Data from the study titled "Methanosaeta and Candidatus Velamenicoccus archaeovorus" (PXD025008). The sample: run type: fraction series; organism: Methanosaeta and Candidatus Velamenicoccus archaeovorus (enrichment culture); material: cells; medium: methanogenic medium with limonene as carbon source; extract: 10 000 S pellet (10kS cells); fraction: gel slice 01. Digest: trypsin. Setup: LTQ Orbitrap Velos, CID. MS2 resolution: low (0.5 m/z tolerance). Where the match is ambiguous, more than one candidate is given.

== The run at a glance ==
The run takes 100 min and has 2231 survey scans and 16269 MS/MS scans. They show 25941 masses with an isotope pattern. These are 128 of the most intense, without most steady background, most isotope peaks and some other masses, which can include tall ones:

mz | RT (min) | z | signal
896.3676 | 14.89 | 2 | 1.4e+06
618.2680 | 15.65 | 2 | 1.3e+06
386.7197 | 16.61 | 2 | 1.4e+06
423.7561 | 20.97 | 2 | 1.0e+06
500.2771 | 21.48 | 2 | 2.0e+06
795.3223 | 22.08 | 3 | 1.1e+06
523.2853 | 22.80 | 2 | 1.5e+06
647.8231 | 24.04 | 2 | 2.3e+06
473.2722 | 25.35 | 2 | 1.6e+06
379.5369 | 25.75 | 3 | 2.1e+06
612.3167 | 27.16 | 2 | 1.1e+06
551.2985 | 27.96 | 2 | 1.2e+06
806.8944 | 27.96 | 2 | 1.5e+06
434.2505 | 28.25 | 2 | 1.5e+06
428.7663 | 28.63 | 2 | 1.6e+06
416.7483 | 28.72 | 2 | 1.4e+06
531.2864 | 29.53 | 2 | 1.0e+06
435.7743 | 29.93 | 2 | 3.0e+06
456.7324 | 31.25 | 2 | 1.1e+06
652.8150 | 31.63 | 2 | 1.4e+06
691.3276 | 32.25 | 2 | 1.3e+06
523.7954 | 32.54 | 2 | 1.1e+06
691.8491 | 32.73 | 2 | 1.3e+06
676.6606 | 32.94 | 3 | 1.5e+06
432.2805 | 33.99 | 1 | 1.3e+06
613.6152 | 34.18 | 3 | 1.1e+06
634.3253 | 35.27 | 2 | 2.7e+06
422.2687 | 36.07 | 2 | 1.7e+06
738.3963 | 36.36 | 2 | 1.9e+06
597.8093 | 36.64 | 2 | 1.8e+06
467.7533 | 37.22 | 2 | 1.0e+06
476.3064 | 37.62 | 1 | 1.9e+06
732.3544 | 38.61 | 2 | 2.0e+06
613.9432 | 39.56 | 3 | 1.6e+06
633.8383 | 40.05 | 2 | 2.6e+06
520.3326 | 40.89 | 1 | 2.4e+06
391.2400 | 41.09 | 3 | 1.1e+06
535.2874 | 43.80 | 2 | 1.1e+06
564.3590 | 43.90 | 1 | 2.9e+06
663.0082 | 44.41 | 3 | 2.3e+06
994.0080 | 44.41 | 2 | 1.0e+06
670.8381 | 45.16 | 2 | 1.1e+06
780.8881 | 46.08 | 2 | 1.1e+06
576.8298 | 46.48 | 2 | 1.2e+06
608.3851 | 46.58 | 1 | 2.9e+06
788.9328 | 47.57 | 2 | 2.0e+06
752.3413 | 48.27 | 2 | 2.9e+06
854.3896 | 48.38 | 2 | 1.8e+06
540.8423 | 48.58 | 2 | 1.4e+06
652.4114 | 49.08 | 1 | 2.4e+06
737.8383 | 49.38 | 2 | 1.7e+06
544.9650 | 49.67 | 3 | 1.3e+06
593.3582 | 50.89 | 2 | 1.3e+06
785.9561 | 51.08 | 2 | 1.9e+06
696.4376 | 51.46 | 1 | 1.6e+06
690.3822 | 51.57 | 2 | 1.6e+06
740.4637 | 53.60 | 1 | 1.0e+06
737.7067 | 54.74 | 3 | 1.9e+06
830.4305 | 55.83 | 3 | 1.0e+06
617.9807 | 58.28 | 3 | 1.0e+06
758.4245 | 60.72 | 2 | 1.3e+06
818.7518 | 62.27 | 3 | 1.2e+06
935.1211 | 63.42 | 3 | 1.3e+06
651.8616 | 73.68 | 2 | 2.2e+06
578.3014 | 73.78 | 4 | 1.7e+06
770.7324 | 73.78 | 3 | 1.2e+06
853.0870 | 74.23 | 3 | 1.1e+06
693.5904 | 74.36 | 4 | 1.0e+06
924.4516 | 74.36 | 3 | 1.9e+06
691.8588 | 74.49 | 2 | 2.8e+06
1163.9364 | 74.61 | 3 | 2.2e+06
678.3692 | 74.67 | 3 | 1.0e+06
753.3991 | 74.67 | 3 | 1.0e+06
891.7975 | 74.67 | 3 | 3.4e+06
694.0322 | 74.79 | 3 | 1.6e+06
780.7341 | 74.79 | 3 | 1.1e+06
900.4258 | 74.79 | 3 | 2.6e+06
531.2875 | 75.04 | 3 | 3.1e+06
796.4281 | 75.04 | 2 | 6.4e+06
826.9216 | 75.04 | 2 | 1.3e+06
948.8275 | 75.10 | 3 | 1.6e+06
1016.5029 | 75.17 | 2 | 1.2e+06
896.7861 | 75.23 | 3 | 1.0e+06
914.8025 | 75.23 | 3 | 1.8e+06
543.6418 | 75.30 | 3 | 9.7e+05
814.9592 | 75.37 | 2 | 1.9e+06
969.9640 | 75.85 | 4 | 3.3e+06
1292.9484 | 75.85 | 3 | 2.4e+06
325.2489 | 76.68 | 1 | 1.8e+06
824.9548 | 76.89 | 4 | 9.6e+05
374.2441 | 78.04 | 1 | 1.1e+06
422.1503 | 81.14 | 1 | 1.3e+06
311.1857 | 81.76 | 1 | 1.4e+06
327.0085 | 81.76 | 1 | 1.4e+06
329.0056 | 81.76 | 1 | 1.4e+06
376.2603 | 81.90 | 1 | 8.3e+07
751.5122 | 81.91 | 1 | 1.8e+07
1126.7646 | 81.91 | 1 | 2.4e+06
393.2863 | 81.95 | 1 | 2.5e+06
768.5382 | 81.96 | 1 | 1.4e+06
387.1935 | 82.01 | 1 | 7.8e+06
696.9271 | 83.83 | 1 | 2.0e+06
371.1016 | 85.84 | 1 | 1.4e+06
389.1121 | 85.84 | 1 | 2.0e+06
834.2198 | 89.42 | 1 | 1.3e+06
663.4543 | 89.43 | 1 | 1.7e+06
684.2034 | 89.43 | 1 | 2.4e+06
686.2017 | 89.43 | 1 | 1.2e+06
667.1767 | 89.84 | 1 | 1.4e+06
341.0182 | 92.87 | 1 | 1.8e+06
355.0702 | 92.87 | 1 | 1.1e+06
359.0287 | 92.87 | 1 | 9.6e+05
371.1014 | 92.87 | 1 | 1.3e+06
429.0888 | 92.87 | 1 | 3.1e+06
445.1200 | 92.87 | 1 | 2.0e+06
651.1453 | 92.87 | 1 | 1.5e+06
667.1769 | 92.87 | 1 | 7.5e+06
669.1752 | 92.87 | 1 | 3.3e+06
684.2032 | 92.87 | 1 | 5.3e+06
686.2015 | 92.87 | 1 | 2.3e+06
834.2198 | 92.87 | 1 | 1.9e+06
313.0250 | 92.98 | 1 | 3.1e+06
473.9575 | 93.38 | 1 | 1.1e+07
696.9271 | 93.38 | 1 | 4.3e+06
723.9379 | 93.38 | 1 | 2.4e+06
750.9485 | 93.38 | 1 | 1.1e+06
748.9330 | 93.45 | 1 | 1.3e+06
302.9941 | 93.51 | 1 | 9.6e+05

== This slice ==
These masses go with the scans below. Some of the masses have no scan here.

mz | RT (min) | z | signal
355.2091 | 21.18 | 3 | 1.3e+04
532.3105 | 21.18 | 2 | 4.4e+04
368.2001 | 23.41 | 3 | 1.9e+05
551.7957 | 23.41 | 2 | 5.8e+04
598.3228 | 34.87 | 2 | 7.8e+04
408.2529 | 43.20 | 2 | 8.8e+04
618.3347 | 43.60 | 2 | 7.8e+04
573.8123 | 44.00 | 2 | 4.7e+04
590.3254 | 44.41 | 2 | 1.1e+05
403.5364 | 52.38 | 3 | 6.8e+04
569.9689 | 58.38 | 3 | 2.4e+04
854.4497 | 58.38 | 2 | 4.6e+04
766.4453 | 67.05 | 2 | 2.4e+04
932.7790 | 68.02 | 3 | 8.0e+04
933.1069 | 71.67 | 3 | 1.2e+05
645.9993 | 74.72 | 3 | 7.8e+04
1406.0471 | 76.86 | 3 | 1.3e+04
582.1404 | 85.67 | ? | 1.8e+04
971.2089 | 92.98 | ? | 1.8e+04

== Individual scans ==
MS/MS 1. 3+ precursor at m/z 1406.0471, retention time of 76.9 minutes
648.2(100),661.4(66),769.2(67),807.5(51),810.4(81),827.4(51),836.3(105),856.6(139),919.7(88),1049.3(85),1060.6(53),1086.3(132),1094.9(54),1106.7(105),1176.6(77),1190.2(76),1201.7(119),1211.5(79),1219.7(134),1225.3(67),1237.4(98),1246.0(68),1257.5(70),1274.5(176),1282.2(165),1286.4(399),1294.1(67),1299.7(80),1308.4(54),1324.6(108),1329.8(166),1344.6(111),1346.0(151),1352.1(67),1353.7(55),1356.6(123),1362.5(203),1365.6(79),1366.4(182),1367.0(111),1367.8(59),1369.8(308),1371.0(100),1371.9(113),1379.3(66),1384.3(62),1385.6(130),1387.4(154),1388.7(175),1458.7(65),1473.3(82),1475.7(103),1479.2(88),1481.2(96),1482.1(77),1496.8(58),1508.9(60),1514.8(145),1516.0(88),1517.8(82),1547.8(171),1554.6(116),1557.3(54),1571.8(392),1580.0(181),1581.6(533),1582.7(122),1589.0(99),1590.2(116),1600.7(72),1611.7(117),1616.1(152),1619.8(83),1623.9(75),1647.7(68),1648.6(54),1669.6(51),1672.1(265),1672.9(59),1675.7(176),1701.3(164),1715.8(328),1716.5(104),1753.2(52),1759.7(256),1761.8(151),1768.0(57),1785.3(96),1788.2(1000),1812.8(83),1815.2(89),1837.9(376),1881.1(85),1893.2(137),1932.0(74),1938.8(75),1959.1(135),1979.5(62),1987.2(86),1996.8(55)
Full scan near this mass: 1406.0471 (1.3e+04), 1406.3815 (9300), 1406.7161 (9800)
Putative IDs:
* NWNQVGSSNSNATDIDLDLAYVTLKEFLYSPLTLTVGR at M+1 (tentative)
* NWNQVGSSNSN(+0.98)ATDIDLDLAYVTLKEFLYSPLTLTVGR (doubtful)
* NWNQVGSSN(+0.98)SNATDIDLDLAYVTLKEFLYSPLTLTVGR (doubtful)
Peak identities, taking the likeliest candidate: [(769.2, "b(7)-NH3"), (856.6, "y(8)"), (1086.3, "y(19)^2"), (1106.7, "y(10)"), (1219.7, "y(11)"), (1479.2, "y(26)^2"), (1514.8, "y(27)^2"), (1571.8, "y(28)^2"), (1623.9, "y(14)"), (1715.8, "y(31)^2"), (1785.3, "b(32)^2"), (1837.9, "y(16)")]

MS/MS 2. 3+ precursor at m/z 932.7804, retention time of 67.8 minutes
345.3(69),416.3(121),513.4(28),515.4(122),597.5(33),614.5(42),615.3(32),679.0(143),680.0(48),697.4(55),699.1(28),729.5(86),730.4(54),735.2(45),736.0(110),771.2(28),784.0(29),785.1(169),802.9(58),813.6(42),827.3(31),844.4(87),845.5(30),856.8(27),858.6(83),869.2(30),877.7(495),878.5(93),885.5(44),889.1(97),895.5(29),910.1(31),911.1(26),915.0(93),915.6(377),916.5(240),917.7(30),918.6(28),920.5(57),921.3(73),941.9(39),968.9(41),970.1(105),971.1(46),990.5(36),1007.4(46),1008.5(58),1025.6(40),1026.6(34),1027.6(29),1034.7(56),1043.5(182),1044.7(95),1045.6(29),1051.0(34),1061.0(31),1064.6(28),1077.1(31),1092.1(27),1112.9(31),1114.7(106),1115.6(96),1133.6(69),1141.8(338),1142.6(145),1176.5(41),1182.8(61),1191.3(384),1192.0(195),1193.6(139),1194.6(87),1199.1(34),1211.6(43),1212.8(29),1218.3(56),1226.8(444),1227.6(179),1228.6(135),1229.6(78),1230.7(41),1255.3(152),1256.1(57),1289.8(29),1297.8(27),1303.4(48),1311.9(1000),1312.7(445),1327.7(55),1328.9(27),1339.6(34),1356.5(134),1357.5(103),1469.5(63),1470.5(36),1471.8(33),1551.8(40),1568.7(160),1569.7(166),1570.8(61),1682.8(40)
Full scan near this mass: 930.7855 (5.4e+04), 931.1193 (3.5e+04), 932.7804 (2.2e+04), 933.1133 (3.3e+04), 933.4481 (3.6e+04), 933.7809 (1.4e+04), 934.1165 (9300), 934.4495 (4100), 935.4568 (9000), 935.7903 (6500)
Putative IDs:
* NPGNGDAAFYGEYLVNAQGEDVVAGIR (confident)
Peak identities: [(345.3, "y(3)"), (416.3, "y(4)"), (515.4, "y(5)"), (614.5, "y(6)"), (679.0, "b(13)^2"), (697.4, "b(8)"), (729.5, "y(7)"), (785.1, "b(15)^2"), (827.3, "b(9)-NH3"), (844.4, "b(9)"), (845.5, "b(9) iso1"), (858.6, "y(8)"), (877.7, "b(17)^2"), (895.5, "y(17)^2"), (915.6, "y(9)"), (916.5, "y(9) iso1"), (970.1, "b(19)^2"), (990.5, "b(10)-NH3"), (1007.4, "b(10)"), (1043.5, "y(10)"), (1044.7, "y(10) iso1"), (1064.6, "b(11)"), (1092.1, "b(21)^2"), (1114.7, "y(11)"), (1141.8, "b(22)^2"), (1176.5, "b(12)-NH3"), (1191.3, "b(23)^2"), (1193.6, "b(12)"), (1194.6, "b(12) iso1"), (1226.8, "b(24)^2"), (1255.3, "b(25)^2"), (1311.9, "b(26)^2"), (1327.7, "y(13)"), (1328.9, "y(13) iso1"), (1356.5, "b(13)"), (1357.5, "b(13) iso1"), (1469.5, "b(14)"), (1470.5, "b(14) iso1"), (1568.7, "b(15)"), (1569.7, "b(15) iso1"), (1682.8, "b(16)")]

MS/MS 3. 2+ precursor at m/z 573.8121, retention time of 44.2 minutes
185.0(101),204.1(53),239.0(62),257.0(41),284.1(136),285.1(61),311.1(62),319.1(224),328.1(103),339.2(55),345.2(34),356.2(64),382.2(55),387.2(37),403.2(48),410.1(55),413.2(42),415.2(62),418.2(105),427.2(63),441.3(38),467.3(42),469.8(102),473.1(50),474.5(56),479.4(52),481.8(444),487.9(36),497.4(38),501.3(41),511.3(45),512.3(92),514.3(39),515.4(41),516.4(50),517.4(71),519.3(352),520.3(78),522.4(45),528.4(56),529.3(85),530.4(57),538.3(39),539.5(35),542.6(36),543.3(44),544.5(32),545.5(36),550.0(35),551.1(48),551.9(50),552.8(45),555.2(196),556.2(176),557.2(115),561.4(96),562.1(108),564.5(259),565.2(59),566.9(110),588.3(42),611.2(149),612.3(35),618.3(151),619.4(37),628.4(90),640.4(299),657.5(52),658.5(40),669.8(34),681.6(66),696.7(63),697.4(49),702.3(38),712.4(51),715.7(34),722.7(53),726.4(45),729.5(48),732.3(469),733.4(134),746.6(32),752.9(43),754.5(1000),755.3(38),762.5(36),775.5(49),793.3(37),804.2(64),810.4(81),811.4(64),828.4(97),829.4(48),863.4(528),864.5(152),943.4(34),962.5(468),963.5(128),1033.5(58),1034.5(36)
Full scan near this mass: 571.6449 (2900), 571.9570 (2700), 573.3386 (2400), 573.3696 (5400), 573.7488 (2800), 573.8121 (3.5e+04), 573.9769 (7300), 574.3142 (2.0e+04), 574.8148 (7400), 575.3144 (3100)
Putative IDs:
* LAVMNVTVN(+0.98)GK (confident)
Peak identities: [(185.0, "b(2)"), (204.1, "y(2)"), (284.1, "b(3)"), (319.1, "y(3)"), (387.2, "a(4)"), (415.2, "b(4)"), (418.2, "y(4)"), (481.8, "y(9)^2"), (512.3, "b(5)-NH3"), (519.3, "y(5)"), (520.3, "y(5) iso1"), (529.3, "b(5)"), (611.2, "b(6)-NH3"), (612.3, "b(6)-NH3 iso1"), (618.3, "y(6)"), (619.4, "y(6) iso1"), (628.4, "b(6)"), (712.4, "b(7)-NH3"), (732.3, "y(7)"), (733.4, "y(7) iso1"), (810.4, "b(8)-H2O"), (828.4, "b(8)"), (829.4, "b(8) iso1"), (863.4, "y(8)"), (864.5, "y(8) iso1"), (943.4, "b(9)"), (962.5, "y(9)"), (963.5, "y(9) iso1"), (1033.5, "y(10)"), (1034.5, "y(10) iso1")]

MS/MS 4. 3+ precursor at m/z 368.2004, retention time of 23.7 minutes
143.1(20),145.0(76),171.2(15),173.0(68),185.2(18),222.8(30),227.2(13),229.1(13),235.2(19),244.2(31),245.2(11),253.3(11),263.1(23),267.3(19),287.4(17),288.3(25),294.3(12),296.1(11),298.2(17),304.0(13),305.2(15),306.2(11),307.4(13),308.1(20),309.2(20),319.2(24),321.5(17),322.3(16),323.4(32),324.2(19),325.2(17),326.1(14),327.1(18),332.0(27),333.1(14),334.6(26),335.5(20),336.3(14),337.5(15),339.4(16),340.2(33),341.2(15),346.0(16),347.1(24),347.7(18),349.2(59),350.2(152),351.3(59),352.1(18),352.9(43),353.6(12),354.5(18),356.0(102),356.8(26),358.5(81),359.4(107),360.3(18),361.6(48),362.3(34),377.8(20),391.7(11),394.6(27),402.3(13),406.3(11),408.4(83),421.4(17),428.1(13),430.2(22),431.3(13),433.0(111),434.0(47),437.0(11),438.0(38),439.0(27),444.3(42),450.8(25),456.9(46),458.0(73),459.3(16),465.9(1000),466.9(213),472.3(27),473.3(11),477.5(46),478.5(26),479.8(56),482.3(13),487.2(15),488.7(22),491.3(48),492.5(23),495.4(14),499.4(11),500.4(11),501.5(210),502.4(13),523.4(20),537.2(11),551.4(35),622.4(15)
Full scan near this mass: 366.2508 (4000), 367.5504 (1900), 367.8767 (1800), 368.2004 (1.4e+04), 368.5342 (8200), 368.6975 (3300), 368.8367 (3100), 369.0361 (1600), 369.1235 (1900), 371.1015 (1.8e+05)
Putative IDs:
* TADLEEIRR (fairly confident)
Peak identities: [(173.0, "b(2)"), (288.3, "b(3)"), (408.4, "y(6)^2"), (444.3, "y(3)"), (465.9, "y(7)^2"), (501.5, "y(8)^2")]

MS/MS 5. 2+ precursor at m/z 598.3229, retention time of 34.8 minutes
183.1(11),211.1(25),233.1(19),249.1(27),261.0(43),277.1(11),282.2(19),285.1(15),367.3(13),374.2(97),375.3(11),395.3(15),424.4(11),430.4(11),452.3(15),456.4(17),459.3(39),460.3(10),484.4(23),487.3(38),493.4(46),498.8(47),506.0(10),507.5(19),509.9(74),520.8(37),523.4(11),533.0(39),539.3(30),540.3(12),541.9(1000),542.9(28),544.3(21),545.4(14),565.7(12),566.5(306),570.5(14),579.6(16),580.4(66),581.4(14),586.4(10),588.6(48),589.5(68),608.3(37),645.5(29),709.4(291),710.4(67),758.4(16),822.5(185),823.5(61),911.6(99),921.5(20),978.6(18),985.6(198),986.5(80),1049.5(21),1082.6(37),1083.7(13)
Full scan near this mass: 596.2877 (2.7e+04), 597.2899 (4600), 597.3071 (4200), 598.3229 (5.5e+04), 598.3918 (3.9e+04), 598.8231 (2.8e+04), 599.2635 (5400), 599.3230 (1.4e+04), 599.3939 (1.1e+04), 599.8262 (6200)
Putative IDs:
* IPYITTM(+15.99)AAAK (confident)
Peak identities: [(211.1, "b(2)"), (374.2, "b(3)"), (375.3, "b(3) iso1"), (459.3, "a(4)"), (484.4, "y(9)-H2O^2"), (487.3, "b(4)"), (493.4, "y(9)^2"), (541.9, "y(10)^2"), (589.5, "parent-H2O^2"), (608.3, "y(6)"), (709.4, "y(7)"), (710.4, "y(7) iso1"), (822.5, "y(8)"), (823.5, "y(8) iso1"), (985.6, "y(9)"), (986.5, "y(9) iso1"), (1049.5, "b(10)"), (1082.6, "y(10)"), (1083.7, "y(10) iso1")]

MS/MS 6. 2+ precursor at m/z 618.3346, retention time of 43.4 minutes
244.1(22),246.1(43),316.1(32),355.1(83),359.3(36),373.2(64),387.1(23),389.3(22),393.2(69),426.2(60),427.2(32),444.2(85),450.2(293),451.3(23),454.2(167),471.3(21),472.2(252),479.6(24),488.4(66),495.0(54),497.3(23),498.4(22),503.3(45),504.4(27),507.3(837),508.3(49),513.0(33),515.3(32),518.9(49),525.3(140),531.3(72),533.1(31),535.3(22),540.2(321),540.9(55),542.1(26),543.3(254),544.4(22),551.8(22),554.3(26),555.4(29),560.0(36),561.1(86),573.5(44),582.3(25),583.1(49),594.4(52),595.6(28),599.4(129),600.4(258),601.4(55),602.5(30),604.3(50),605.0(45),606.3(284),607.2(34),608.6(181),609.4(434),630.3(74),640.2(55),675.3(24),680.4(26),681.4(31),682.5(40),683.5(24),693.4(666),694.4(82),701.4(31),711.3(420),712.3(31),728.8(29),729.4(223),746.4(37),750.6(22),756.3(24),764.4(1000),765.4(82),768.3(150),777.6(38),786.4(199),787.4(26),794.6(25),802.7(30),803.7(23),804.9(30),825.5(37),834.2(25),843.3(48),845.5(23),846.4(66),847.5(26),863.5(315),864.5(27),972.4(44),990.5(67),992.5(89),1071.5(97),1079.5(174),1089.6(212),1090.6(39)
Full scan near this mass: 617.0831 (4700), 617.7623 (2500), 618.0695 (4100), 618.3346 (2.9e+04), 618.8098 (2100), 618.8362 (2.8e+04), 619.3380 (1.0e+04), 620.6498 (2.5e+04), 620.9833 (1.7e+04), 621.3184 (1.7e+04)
Putative IDs:
* GVSEVASVGGFVK (confident)
Peak identities: [(244.1, "b(3)"), (246.1, "y(2)"), (355.1, "b(4)-H2O"), (373.2, "b(4)"), (393.2, "y(3)"), (444.2, "a(5)"), (450.2, "y(4)"), (451.3, "y(4) iso1"), (454.2, "b(5)-H2O"), (472.2, "b(5)"), (507.3, "y(5)"), (508.3, "y(5) iso1"), (525.3, "b(6)-H2O"), (540.2, "y(11)^2"), (543.3, "b(6)"), (544.4, "b(6) iso1"), (606.3, "y(6)"), (607.2, "y(6) iso1"), (609.4, "parent-H2O^2"), (630.3, "b(7)"), (693.4, "y(7)"), (694.4, "y(7) iso1"), (711.3, "b(8)-H2O"), (712.3, "b(8)-H2O iso1"), (729.4, "b(8)"), (746.4, "y(8)-H2O"), (764.4, "y(8)"), (765.4, "y(8) iso1"), (768.3, "b(9)-H2O"), (786.4, "b(9)"), (787.4, "b(9) iso1"), (843.3, "b(10)"), (845.5, "y(9)-H2O"), (846.4, "y(9)-NH3"), (847.5, "y(9)-NH3 iso1"), (863.5, "y(9)"), (864.5, "y(9) iso1"), (972.4, "b(11)-H2O"), (990.5, "b(11)"), (992.5, "y(10)"), (1071.5, "b(12)-H2O"), (1079.5, "y(11)"), (1089.6, "b(12)"), (1090.6, "b(12) iso1")]

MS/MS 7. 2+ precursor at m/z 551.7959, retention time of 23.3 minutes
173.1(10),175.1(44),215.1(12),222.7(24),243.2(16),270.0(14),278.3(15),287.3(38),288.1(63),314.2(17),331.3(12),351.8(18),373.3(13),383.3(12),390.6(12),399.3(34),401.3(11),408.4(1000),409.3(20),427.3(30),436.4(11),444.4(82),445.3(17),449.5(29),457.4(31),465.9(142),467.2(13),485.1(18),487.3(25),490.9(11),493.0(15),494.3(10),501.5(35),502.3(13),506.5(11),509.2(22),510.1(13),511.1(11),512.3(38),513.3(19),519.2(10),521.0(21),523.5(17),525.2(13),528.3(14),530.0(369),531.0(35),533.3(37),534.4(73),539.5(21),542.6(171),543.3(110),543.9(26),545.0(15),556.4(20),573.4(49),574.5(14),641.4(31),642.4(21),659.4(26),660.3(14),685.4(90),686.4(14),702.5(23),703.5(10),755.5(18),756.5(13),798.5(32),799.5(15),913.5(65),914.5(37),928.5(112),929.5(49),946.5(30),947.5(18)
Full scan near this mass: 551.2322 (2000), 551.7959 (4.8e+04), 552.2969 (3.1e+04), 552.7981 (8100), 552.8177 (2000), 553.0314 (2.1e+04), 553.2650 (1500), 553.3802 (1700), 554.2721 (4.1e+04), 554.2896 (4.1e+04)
Same neutral mass as scan 4, in a different charge state and at about the same time. Shared peaks include scan 4's b(3), y(3), y(6)^2, y(7)^2 and y(8)^2.
Putative IDs:
* TADLEEIRR (confident)
Peak identities: [(175.1, "y(1)"), (287.3, "y(4)^2"), (288.1, "b(3)"), (408.4, "y(6)^2"), (427.3, "y(3)-NH3"), (444.4, "y(3)"), (445.3, "y(3) iso1"), (465.9, "y(7)^2"), (501.5, "y(8)^2"), (512.3, "b(5)-H2O"), (530.0, "b(5)"), (531.0, "b(5) iso1"), (542.6, "parent-H2O^2"), (573.4, "y(4)"), (574.5, "y(4) iso1"), (641.4, "b(6)-H2O"), (659.4, "b(6)"), (660.3, "b(6) iso1"), (685.4, "y(5)-NH3"), (686.4, "y(5)-NH3 iso1"), (702.5, "y(5)"), (703.5, "y(5) iso1"), (798.5, "y(6)-NH3"), (799.5, "y(6)-NH3 iso1"), (913.5, "y(7)-NH3"), (914.5, "y(7)-NH3 iso1"), (928.5, "b(8)"), (929.5, "b(8) iso1")]

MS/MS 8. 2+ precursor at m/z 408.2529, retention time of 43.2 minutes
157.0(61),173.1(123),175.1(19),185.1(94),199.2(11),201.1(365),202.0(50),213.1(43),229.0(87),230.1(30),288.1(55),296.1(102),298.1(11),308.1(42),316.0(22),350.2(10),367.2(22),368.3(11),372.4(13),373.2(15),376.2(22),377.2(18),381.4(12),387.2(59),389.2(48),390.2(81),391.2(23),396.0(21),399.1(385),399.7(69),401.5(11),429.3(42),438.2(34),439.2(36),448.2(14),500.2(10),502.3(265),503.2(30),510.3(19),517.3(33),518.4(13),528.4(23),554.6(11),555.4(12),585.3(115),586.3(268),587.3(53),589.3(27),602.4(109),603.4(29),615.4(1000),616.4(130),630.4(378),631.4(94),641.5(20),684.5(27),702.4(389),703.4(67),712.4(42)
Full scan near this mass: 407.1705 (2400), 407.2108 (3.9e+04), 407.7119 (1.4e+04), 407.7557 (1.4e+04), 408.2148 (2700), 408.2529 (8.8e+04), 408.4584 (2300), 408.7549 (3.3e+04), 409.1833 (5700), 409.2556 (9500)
Putative IDs:
* ISLDVIR (leaning)
* ISIDVIR (doubtful)
Peak identities, taking the likeliest candidate: [(157.0, "y(1)-H2O"), (173.1, "a(2)"), (175.1, "y(1)"), (201.1, "b(2)"), (288.1, "y(2)"), (296.1, "b(3)-H2O"), (308.1, "y(5)^2"), (387.2, "y(3)"), (399.1, "parent-H2O^2"), (429.3, "b(4)"), (502.3, "y(4)"), (503.2, "y(4) iso1"), (528.4, "b(5)"), (615.4, "y(5)"), (616.4, "y(5) iso1"), (684.5, "y(6)-H2O"), (702.4, "y(6)"), (703.4, "y(6) iso1")]

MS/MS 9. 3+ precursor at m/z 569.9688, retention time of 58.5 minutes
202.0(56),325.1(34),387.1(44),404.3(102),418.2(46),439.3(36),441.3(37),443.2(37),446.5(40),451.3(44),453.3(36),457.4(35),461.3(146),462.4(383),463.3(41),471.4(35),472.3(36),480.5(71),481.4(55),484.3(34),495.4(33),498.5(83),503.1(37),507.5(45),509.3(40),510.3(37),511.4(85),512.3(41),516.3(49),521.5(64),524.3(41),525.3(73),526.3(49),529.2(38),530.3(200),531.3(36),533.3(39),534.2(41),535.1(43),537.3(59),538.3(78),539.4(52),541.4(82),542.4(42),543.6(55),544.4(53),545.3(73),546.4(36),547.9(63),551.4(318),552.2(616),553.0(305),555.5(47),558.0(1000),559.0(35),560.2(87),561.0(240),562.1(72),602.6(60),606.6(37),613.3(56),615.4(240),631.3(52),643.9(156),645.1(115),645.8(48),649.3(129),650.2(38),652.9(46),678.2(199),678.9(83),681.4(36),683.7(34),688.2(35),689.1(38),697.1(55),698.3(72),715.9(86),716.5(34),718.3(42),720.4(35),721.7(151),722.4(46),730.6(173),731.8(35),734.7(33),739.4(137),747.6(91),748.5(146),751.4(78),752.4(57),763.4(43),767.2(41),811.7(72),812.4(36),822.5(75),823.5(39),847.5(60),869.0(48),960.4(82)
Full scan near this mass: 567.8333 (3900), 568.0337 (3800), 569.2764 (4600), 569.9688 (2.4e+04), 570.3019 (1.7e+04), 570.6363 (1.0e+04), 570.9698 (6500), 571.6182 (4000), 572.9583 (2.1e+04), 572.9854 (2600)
Putative IDs:
* VLSDFGVEIVSTGGTAR (fairly confident)
Peak identities: [(404.3, "y(4)"), (461.3, "y(5)"), (530.3, "b(10)^2"), (615.4, "b(12)-H2O^2"), (643.9, "b(13)-H2O^2"), (649.3, "y(7)"), (650.2, "y(7) iso1"), (718.3, "b(7)"), (739.4, "y(15)-H2O^2"), (748.5, "y(8) or y(15)^2"), (847.5, "b(8)"), (960.4, "b(9)")]

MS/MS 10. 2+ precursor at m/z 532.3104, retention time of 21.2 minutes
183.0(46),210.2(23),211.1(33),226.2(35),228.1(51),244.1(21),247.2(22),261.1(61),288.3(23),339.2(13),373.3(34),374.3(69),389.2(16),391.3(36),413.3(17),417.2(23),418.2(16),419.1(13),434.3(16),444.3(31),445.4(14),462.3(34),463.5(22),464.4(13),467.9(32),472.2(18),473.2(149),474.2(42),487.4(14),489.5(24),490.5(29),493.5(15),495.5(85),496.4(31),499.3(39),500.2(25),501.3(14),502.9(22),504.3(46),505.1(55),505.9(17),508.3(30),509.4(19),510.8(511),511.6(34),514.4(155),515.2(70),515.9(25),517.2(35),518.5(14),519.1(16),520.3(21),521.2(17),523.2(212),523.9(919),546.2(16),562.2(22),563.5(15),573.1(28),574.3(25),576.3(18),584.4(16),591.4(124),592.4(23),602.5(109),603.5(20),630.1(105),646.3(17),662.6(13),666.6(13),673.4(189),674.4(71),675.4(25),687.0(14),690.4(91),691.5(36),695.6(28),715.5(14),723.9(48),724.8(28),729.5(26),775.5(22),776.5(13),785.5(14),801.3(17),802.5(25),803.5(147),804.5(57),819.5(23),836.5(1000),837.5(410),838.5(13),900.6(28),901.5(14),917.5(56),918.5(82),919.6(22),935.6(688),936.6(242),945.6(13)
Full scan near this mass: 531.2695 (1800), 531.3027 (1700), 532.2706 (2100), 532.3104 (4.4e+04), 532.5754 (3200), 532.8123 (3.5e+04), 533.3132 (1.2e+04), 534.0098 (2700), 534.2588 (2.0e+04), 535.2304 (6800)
Putative IDs:
* KVYAEVLNK (confident)
Peak identities: [(210.2, "b(2)-H2O"), (211.1, "b(2)-NH3"), (228.1, "b(2)"), (261.1, "y(2)"), (373.3, "b(3)-H2O"), (391.3, "b(3)"), (444.3, "b(4)-H2O"), (462.3, "b(4)"), (473.2, "y(4)"), (474.2, "y(4) iso1"), (523.2, "parent-H2O^2"), (591.4, "b(5)"), (592.4, "b(5) iso1"), (602.5, "y(5)"), (603.5, "y(5) iso1"), (673.4, "y(6)"), (674.4, "y(6) iso1"), (690.4, "b(6)"), (691.5, "b(6) iso1"), (775.5, "a(7)"), (803.5, "b(7)"), (804.5, "b(7) iso1"), (819.5, "y(7)-NH3"), (836.5, "y(7)"), (837.5, "y(7) iso1"), (900.6, "b(8)-NH3"), (901.5, "b(8)-NH3 iso1"), (918.5, "y(8)-NH3"), (919.6, "y(8)-NH3 iso1"), (935.6, "y(8)"), (936.6, "y(8) iso1")]

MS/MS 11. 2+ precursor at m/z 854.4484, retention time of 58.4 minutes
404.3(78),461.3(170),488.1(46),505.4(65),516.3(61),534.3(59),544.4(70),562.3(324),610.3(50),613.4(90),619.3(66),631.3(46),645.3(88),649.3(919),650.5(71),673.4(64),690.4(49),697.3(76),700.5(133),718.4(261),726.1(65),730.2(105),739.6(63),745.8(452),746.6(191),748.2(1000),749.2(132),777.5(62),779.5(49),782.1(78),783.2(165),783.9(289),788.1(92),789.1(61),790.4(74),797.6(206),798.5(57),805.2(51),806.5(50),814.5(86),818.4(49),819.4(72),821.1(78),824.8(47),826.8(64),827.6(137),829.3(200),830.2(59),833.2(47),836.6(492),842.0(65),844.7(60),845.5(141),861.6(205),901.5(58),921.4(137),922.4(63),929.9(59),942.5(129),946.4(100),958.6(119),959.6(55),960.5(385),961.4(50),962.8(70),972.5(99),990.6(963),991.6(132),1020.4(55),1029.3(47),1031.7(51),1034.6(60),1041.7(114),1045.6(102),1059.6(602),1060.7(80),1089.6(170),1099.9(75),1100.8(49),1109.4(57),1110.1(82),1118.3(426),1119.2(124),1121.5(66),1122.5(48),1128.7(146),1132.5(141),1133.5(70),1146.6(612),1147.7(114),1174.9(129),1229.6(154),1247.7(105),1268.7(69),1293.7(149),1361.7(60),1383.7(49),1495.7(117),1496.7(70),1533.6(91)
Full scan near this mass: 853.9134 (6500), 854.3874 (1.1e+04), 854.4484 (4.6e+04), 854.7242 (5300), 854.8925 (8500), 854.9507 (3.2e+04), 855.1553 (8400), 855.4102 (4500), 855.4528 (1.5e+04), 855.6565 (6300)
The same neutral mass as scan 9, in a different charge state and at about the same time. Recurring here: scan 9's b(7), b(9), y(4), y(5) and y(7).
Putative IDs:
* VLSDFGVEIVSTGGTAR (confident)
Peak identities: [(404.3, "y(4)"), (461.3, "y(5)"), (534.3, "a(5)"), (562.3, "y(6) or b(5)"), (619.3, "b(6)"), (631.3, "y(7)-H2O"), (649.3, "y(7)"), (650.5, "y(7) iso1"), (690.4, "a(7)"), (700.5, "b(7)-H2O"), (718.4, "b(7)"), (748.2, "y(8) or y(15)^2"), (819.4, "a(8)"), (829.3, "b(8)-H2O"), (830.2, "b(8)-H2O iso1"), (845.5, "parent-H2O^2"), (861.6, "y(9)"), (942.5, "b(9)-H2O"), (960.5, "b(9)"), (961.4, "b(9) iso1"), (972.5, "y(10)-H2O"), (990.6, "y(10)"), (991.6, "y(10) iso1"), (1041.7, "b(10)-H2O"), (1059.6, "b(10)"), (1060.7, "b(10) iso1"), (1089.6, "y(11)"), (1128.7, "y(12)-H2O or b(11)-H2O"), (1146.6, "y(12)"), (1147.7, "y(12) iso1"), (1229.6, "b(12)-H2O"), (1247.7, "b(12)"), (1293.7, "y(13)"), (1361.7, "b(14)"), (1495.7, "y(15)"), (1496.7, "y(15) iso1")]

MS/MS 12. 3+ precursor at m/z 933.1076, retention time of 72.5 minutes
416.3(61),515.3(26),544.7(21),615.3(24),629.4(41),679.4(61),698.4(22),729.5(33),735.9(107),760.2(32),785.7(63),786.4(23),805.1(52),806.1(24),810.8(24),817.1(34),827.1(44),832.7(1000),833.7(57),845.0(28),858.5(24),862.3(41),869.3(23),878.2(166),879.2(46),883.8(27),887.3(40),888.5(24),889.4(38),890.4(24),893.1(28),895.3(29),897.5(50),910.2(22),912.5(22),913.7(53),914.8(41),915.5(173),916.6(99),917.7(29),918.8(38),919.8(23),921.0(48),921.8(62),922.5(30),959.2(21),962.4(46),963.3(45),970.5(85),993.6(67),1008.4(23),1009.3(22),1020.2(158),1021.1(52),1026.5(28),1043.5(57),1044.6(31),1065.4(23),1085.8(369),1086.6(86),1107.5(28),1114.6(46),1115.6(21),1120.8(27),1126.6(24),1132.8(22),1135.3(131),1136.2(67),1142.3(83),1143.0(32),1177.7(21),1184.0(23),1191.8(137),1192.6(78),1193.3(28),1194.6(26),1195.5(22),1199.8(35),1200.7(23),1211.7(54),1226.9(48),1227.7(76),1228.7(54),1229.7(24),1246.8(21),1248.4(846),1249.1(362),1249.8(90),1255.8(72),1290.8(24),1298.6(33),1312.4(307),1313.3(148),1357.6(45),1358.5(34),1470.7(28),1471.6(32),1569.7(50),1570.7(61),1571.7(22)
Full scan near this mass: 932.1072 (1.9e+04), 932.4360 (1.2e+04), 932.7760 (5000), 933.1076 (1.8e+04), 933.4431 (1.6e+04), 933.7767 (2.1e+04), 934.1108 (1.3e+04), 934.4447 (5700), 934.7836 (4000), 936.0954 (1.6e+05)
Relative to scan 2, this peptide measures about 0.98 Da heavier. Shared peaks include scan 2's b(26)^2, y(4), y(5), y(7), y(8), y(9), y(10) and y(11).
Putative IDs:
* NPGN(+0.98)GDAAFYGEYLVNAQGEDVVAGIR (leaning)
* N(+0.98)PGNGDAAFYGEYLVNAQGEDVVAGIR (doubtful)
Peak identities, taking the likeliest candidate: [(416.3, "y(4)"), (515.3, "y(5)"), (698.4, "b(8)"), (729.5, "y(7)"), (735.9, "b(14)^2"), (858.5, "y(8)"), (878.2, "b(17)^2"), (915.5, "y(9)"), (916.6, "y(9) iso1"), (970.5, "b(19)^2"), (1008.4, "b(10)"), (1043.5, "y(10)"), (1044.6, "y(10) iso1"), (1065.4, "b(11)"), (1085.8, "y(20)^2"), (1114.6, "y(11)"), (1115.6, "y(11) iso1"), (1142.3, "b(22)^2"), (1191.8, "b(23)^2"), (1194.6, "b(12)"), (1195.5, "b(12) iso1"), (1312.4, "b(26)^2"), (1357.6, "b(13)"), (1358.5, "b(13) iso1"), (1470.7, "b(14)"), (1471.6, "b(14) iso1"), (1569.7, "b(15)"), (1570.7, "b(15) iso1")]

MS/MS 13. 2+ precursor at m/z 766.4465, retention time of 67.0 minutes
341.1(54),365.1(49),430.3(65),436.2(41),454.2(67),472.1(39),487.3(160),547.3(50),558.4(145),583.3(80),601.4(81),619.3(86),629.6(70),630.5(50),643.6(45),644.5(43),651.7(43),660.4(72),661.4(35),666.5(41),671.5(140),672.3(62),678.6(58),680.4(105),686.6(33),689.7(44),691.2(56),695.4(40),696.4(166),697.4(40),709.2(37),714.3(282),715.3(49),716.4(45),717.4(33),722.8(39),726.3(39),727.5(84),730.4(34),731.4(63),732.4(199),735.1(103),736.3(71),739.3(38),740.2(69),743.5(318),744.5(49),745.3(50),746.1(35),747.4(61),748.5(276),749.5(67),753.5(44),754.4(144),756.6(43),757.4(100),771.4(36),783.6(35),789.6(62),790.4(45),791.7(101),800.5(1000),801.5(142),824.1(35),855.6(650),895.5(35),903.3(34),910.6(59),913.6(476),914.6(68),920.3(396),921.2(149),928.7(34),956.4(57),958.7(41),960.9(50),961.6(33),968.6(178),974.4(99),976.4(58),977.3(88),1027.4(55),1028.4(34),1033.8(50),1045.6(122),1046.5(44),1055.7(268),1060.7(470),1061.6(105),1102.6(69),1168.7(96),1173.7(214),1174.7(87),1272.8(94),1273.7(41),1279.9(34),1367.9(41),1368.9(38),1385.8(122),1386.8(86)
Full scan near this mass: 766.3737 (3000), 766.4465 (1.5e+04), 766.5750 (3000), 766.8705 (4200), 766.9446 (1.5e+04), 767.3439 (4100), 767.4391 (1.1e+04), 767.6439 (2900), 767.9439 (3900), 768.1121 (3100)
Putative IDs:
* TASVLFLGNAAGGLLK (confident)
Peak identities: [(341.1, "b(4)-H2O"), (430.3, "y(4)"), (487.3, "y(5)"), (558.4, "y(6)"), (601.4, "b(6)-H2O"), (619.3, "b(6)"), (671.5, "y(14)-H2O^2"), (680.4, "y(14)^2"), (714.3, "b(7)-H2O"), (715.3, "b(7)-H2O iso1"), (732.4, "b(7)"), (743.5, "y(8)"), (744.5, "y(8) iso1"), (757.4, "parent-H2O^2"), (771.4, "b(8)-H2O"), (789.6, "b(8)"), (800.5, "y(9)"), (801.5, "y(9) iso1"), (913.6, "y(10)"), (914.6, "y(10) iso1"), (974.4, "b(10)"), (1045.6, "b(11)"), (1046.5, "b(11) iso1"), (1060.7, "y(11)"), (1061.6, "y(11) iso1"), (1102.6, "b(12)"), (1173.7, "y(12)"), (1174.7, "y(12) iso1"), (1272.8, "y(13)"), (1273.7, "y(13) iso1"), (1385.8, "b(15)"), (1386.8, "b(15) iso1")]

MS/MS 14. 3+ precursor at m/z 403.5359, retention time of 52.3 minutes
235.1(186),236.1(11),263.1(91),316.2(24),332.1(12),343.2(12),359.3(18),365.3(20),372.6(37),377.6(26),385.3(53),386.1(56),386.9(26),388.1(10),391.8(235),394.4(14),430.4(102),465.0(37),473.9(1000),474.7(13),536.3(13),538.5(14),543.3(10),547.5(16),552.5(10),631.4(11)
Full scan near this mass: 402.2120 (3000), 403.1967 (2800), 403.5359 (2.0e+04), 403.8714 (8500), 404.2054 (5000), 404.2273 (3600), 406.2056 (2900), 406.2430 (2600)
Putative IDs:
* DFSDIYHLAK (confident)
Peak identities: [(235.1, "a(2)"), (263.1, "b(2)"), (365.3, "y(9)^3"), (372.6, "y(6)^2"), (430.4, "y(7)^2"), (473.9, "y(8)^2")]

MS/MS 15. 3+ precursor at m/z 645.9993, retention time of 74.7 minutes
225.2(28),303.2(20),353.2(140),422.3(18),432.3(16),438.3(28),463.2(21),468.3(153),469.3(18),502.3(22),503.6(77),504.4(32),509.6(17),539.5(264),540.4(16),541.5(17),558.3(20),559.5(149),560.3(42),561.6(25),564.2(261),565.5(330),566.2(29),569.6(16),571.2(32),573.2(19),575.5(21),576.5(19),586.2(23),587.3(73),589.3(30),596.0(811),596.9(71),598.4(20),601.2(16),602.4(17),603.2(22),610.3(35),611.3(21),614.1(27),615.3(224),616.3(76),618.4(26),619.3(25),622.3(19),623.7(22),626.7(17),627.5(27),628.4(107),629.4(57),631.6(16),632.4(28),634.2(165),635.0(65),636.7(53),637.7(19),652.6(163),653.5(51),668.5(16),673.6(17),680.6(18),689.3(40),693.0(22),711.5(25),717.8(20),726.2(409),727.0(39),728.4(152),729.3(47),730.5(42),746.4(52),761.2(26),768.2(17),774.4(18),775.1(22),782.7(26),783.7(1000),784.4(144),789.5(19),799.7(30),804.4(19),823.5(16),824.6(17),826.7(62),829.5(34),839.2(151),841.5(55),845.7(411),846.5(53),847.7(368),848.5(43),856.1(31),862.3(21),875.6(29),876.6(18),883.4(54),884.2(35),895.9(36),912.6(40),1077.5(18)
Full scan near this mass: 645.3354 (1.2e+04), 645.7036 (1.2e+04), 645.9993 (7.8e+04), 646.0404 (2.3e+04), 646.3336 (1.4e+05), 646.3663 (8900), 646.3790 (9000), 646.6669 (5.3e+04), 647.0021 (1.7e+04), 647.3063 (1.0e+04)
Putative IDs:
* ELQDFILAMEGSVAEKR (confident)
Peak identities: [(303.2, "y(2)"), (353.2, "b(3)-H2O"), (438.3, "y(8)^2"), (468.3, "b(4)-H2O"), (469.3, "b(4)-H2O iso1"), (539.5, "y(10)^2"), (559.5, "y(15)-H2O^3"), (565.5, "y(15)^3"), (596.0, "y(11)^2 or b(10)^2"), (615.3, "b(5)-H2O or b(11)-H2O^2"), (652.6, "y(12)^2"), (689.3, "y(6)"), (726.2, "y(13)^2"), (728.4, "b(6)-H2O or y(7)-H2O"), (783.7, "y(14)^2"), (847.7, "y(15)^2")]

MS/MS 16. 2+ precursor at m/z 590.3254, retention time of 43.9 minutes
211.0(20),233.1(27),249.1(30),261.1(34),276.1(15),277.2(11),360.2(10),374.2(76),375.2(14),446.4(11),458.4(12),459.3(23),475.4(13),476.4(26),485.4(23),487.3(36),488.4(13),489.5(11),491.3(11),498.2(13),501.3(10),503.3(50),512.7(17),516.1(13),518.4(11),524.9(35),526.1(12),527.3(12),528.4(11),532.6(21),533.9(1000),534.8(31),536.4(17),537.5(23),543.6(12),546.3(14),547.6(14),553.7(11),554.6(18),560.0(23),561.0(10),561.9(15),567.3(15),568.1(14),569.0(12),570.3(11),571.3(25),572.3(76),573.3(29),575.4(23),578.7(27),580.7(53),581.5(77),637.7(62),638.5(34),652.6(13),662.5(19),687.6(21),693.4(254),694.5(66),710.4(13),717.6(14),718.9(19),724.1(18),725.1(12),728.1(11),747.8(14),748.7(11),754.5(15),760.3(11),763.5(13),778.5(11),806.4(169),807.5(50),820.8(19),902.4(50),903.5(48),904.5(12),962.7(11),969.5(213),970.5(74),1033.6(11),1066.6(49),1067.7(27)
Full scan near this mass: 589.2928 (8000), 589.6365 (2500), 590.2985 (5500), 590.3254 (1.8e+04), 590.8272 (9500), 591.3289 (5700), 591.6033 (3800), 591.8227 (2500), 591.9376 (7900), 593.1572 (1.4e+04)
Compared with scan 5, the neutral mass is about 16.00 Da lighter. Recurring here: that scan's b(2), b(3) and b(4). Moved by the same mass, divided by the ion's charge: that scan's y(7) to 693.4, y(8) to 806.4, y(9) to 969.5, y(9)^2 to 485.4, y(10) to 1066.6.
Putative IDs:
* IPYITTMAAAK (confident)
Peak identities: [(211.0, "b(2)"), (374.2, "b(3)"), (375.2, "b(3) iso1"), (459.3, "a(4)"), (485.4, "y(9)^2"), (487.3, "b(4)"), (488.4, "b(4) iso1"), (533.9, "y(10)^2"), (581.5, "parent-H2O^2"), (693.4, "y(7)"), (694.5, "y(7) iso1"), (806.4, "y(8)"), (807.5, "y(8) iso1"), (969.5, "y(9)"), (970.5, "y(9) iso1"), (1066.6, "y(10)"), (1067.7, "y(10) iso1")]

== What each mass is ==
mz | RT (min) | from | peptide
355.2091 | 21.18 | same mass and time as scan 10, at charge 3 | KVYAEVLNK
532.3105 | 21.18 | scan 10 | KVYAEVLNK
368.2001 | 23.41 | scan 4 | TADLEEIRR
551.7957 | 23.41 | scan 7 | TADLEEIRR
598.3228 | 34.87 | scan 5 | IPYITTM(+15.99)AAAK
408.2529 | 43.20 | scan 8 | ISLDVIR (I or L uncertain)
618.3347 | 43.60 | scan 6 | GVSEVASVGGFVK
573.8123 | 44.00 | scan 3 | LAVMNVTVN(+0.98)GK
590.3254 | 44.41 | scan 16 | IPYITTMAAAK
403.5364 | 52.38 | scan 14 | DFSDIYHLAK
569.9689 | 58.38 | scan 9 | VLSDFGVEIVSTGGTAR
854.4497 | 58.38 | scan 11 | VLSDFGVEIVSTGGTAR
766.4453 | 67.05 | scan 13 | TASVLFLGNAAGGLLK
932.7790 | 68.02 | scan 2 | NPGNGDAAFYGEYLVNAQGEDVVAGIR
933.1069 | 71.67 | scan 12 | NPGN(+0.98)GDAAFYGEYLVNAQGEDVVAGIR (site uncertain)
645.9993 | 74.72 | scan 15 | ELQDFILAMEGSVAEKR
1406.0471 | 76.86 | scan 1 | NWNQVGSSNSNATDIDLDLAYVTLKEFLYSPLTLTVGR at M+1 (uncertain)
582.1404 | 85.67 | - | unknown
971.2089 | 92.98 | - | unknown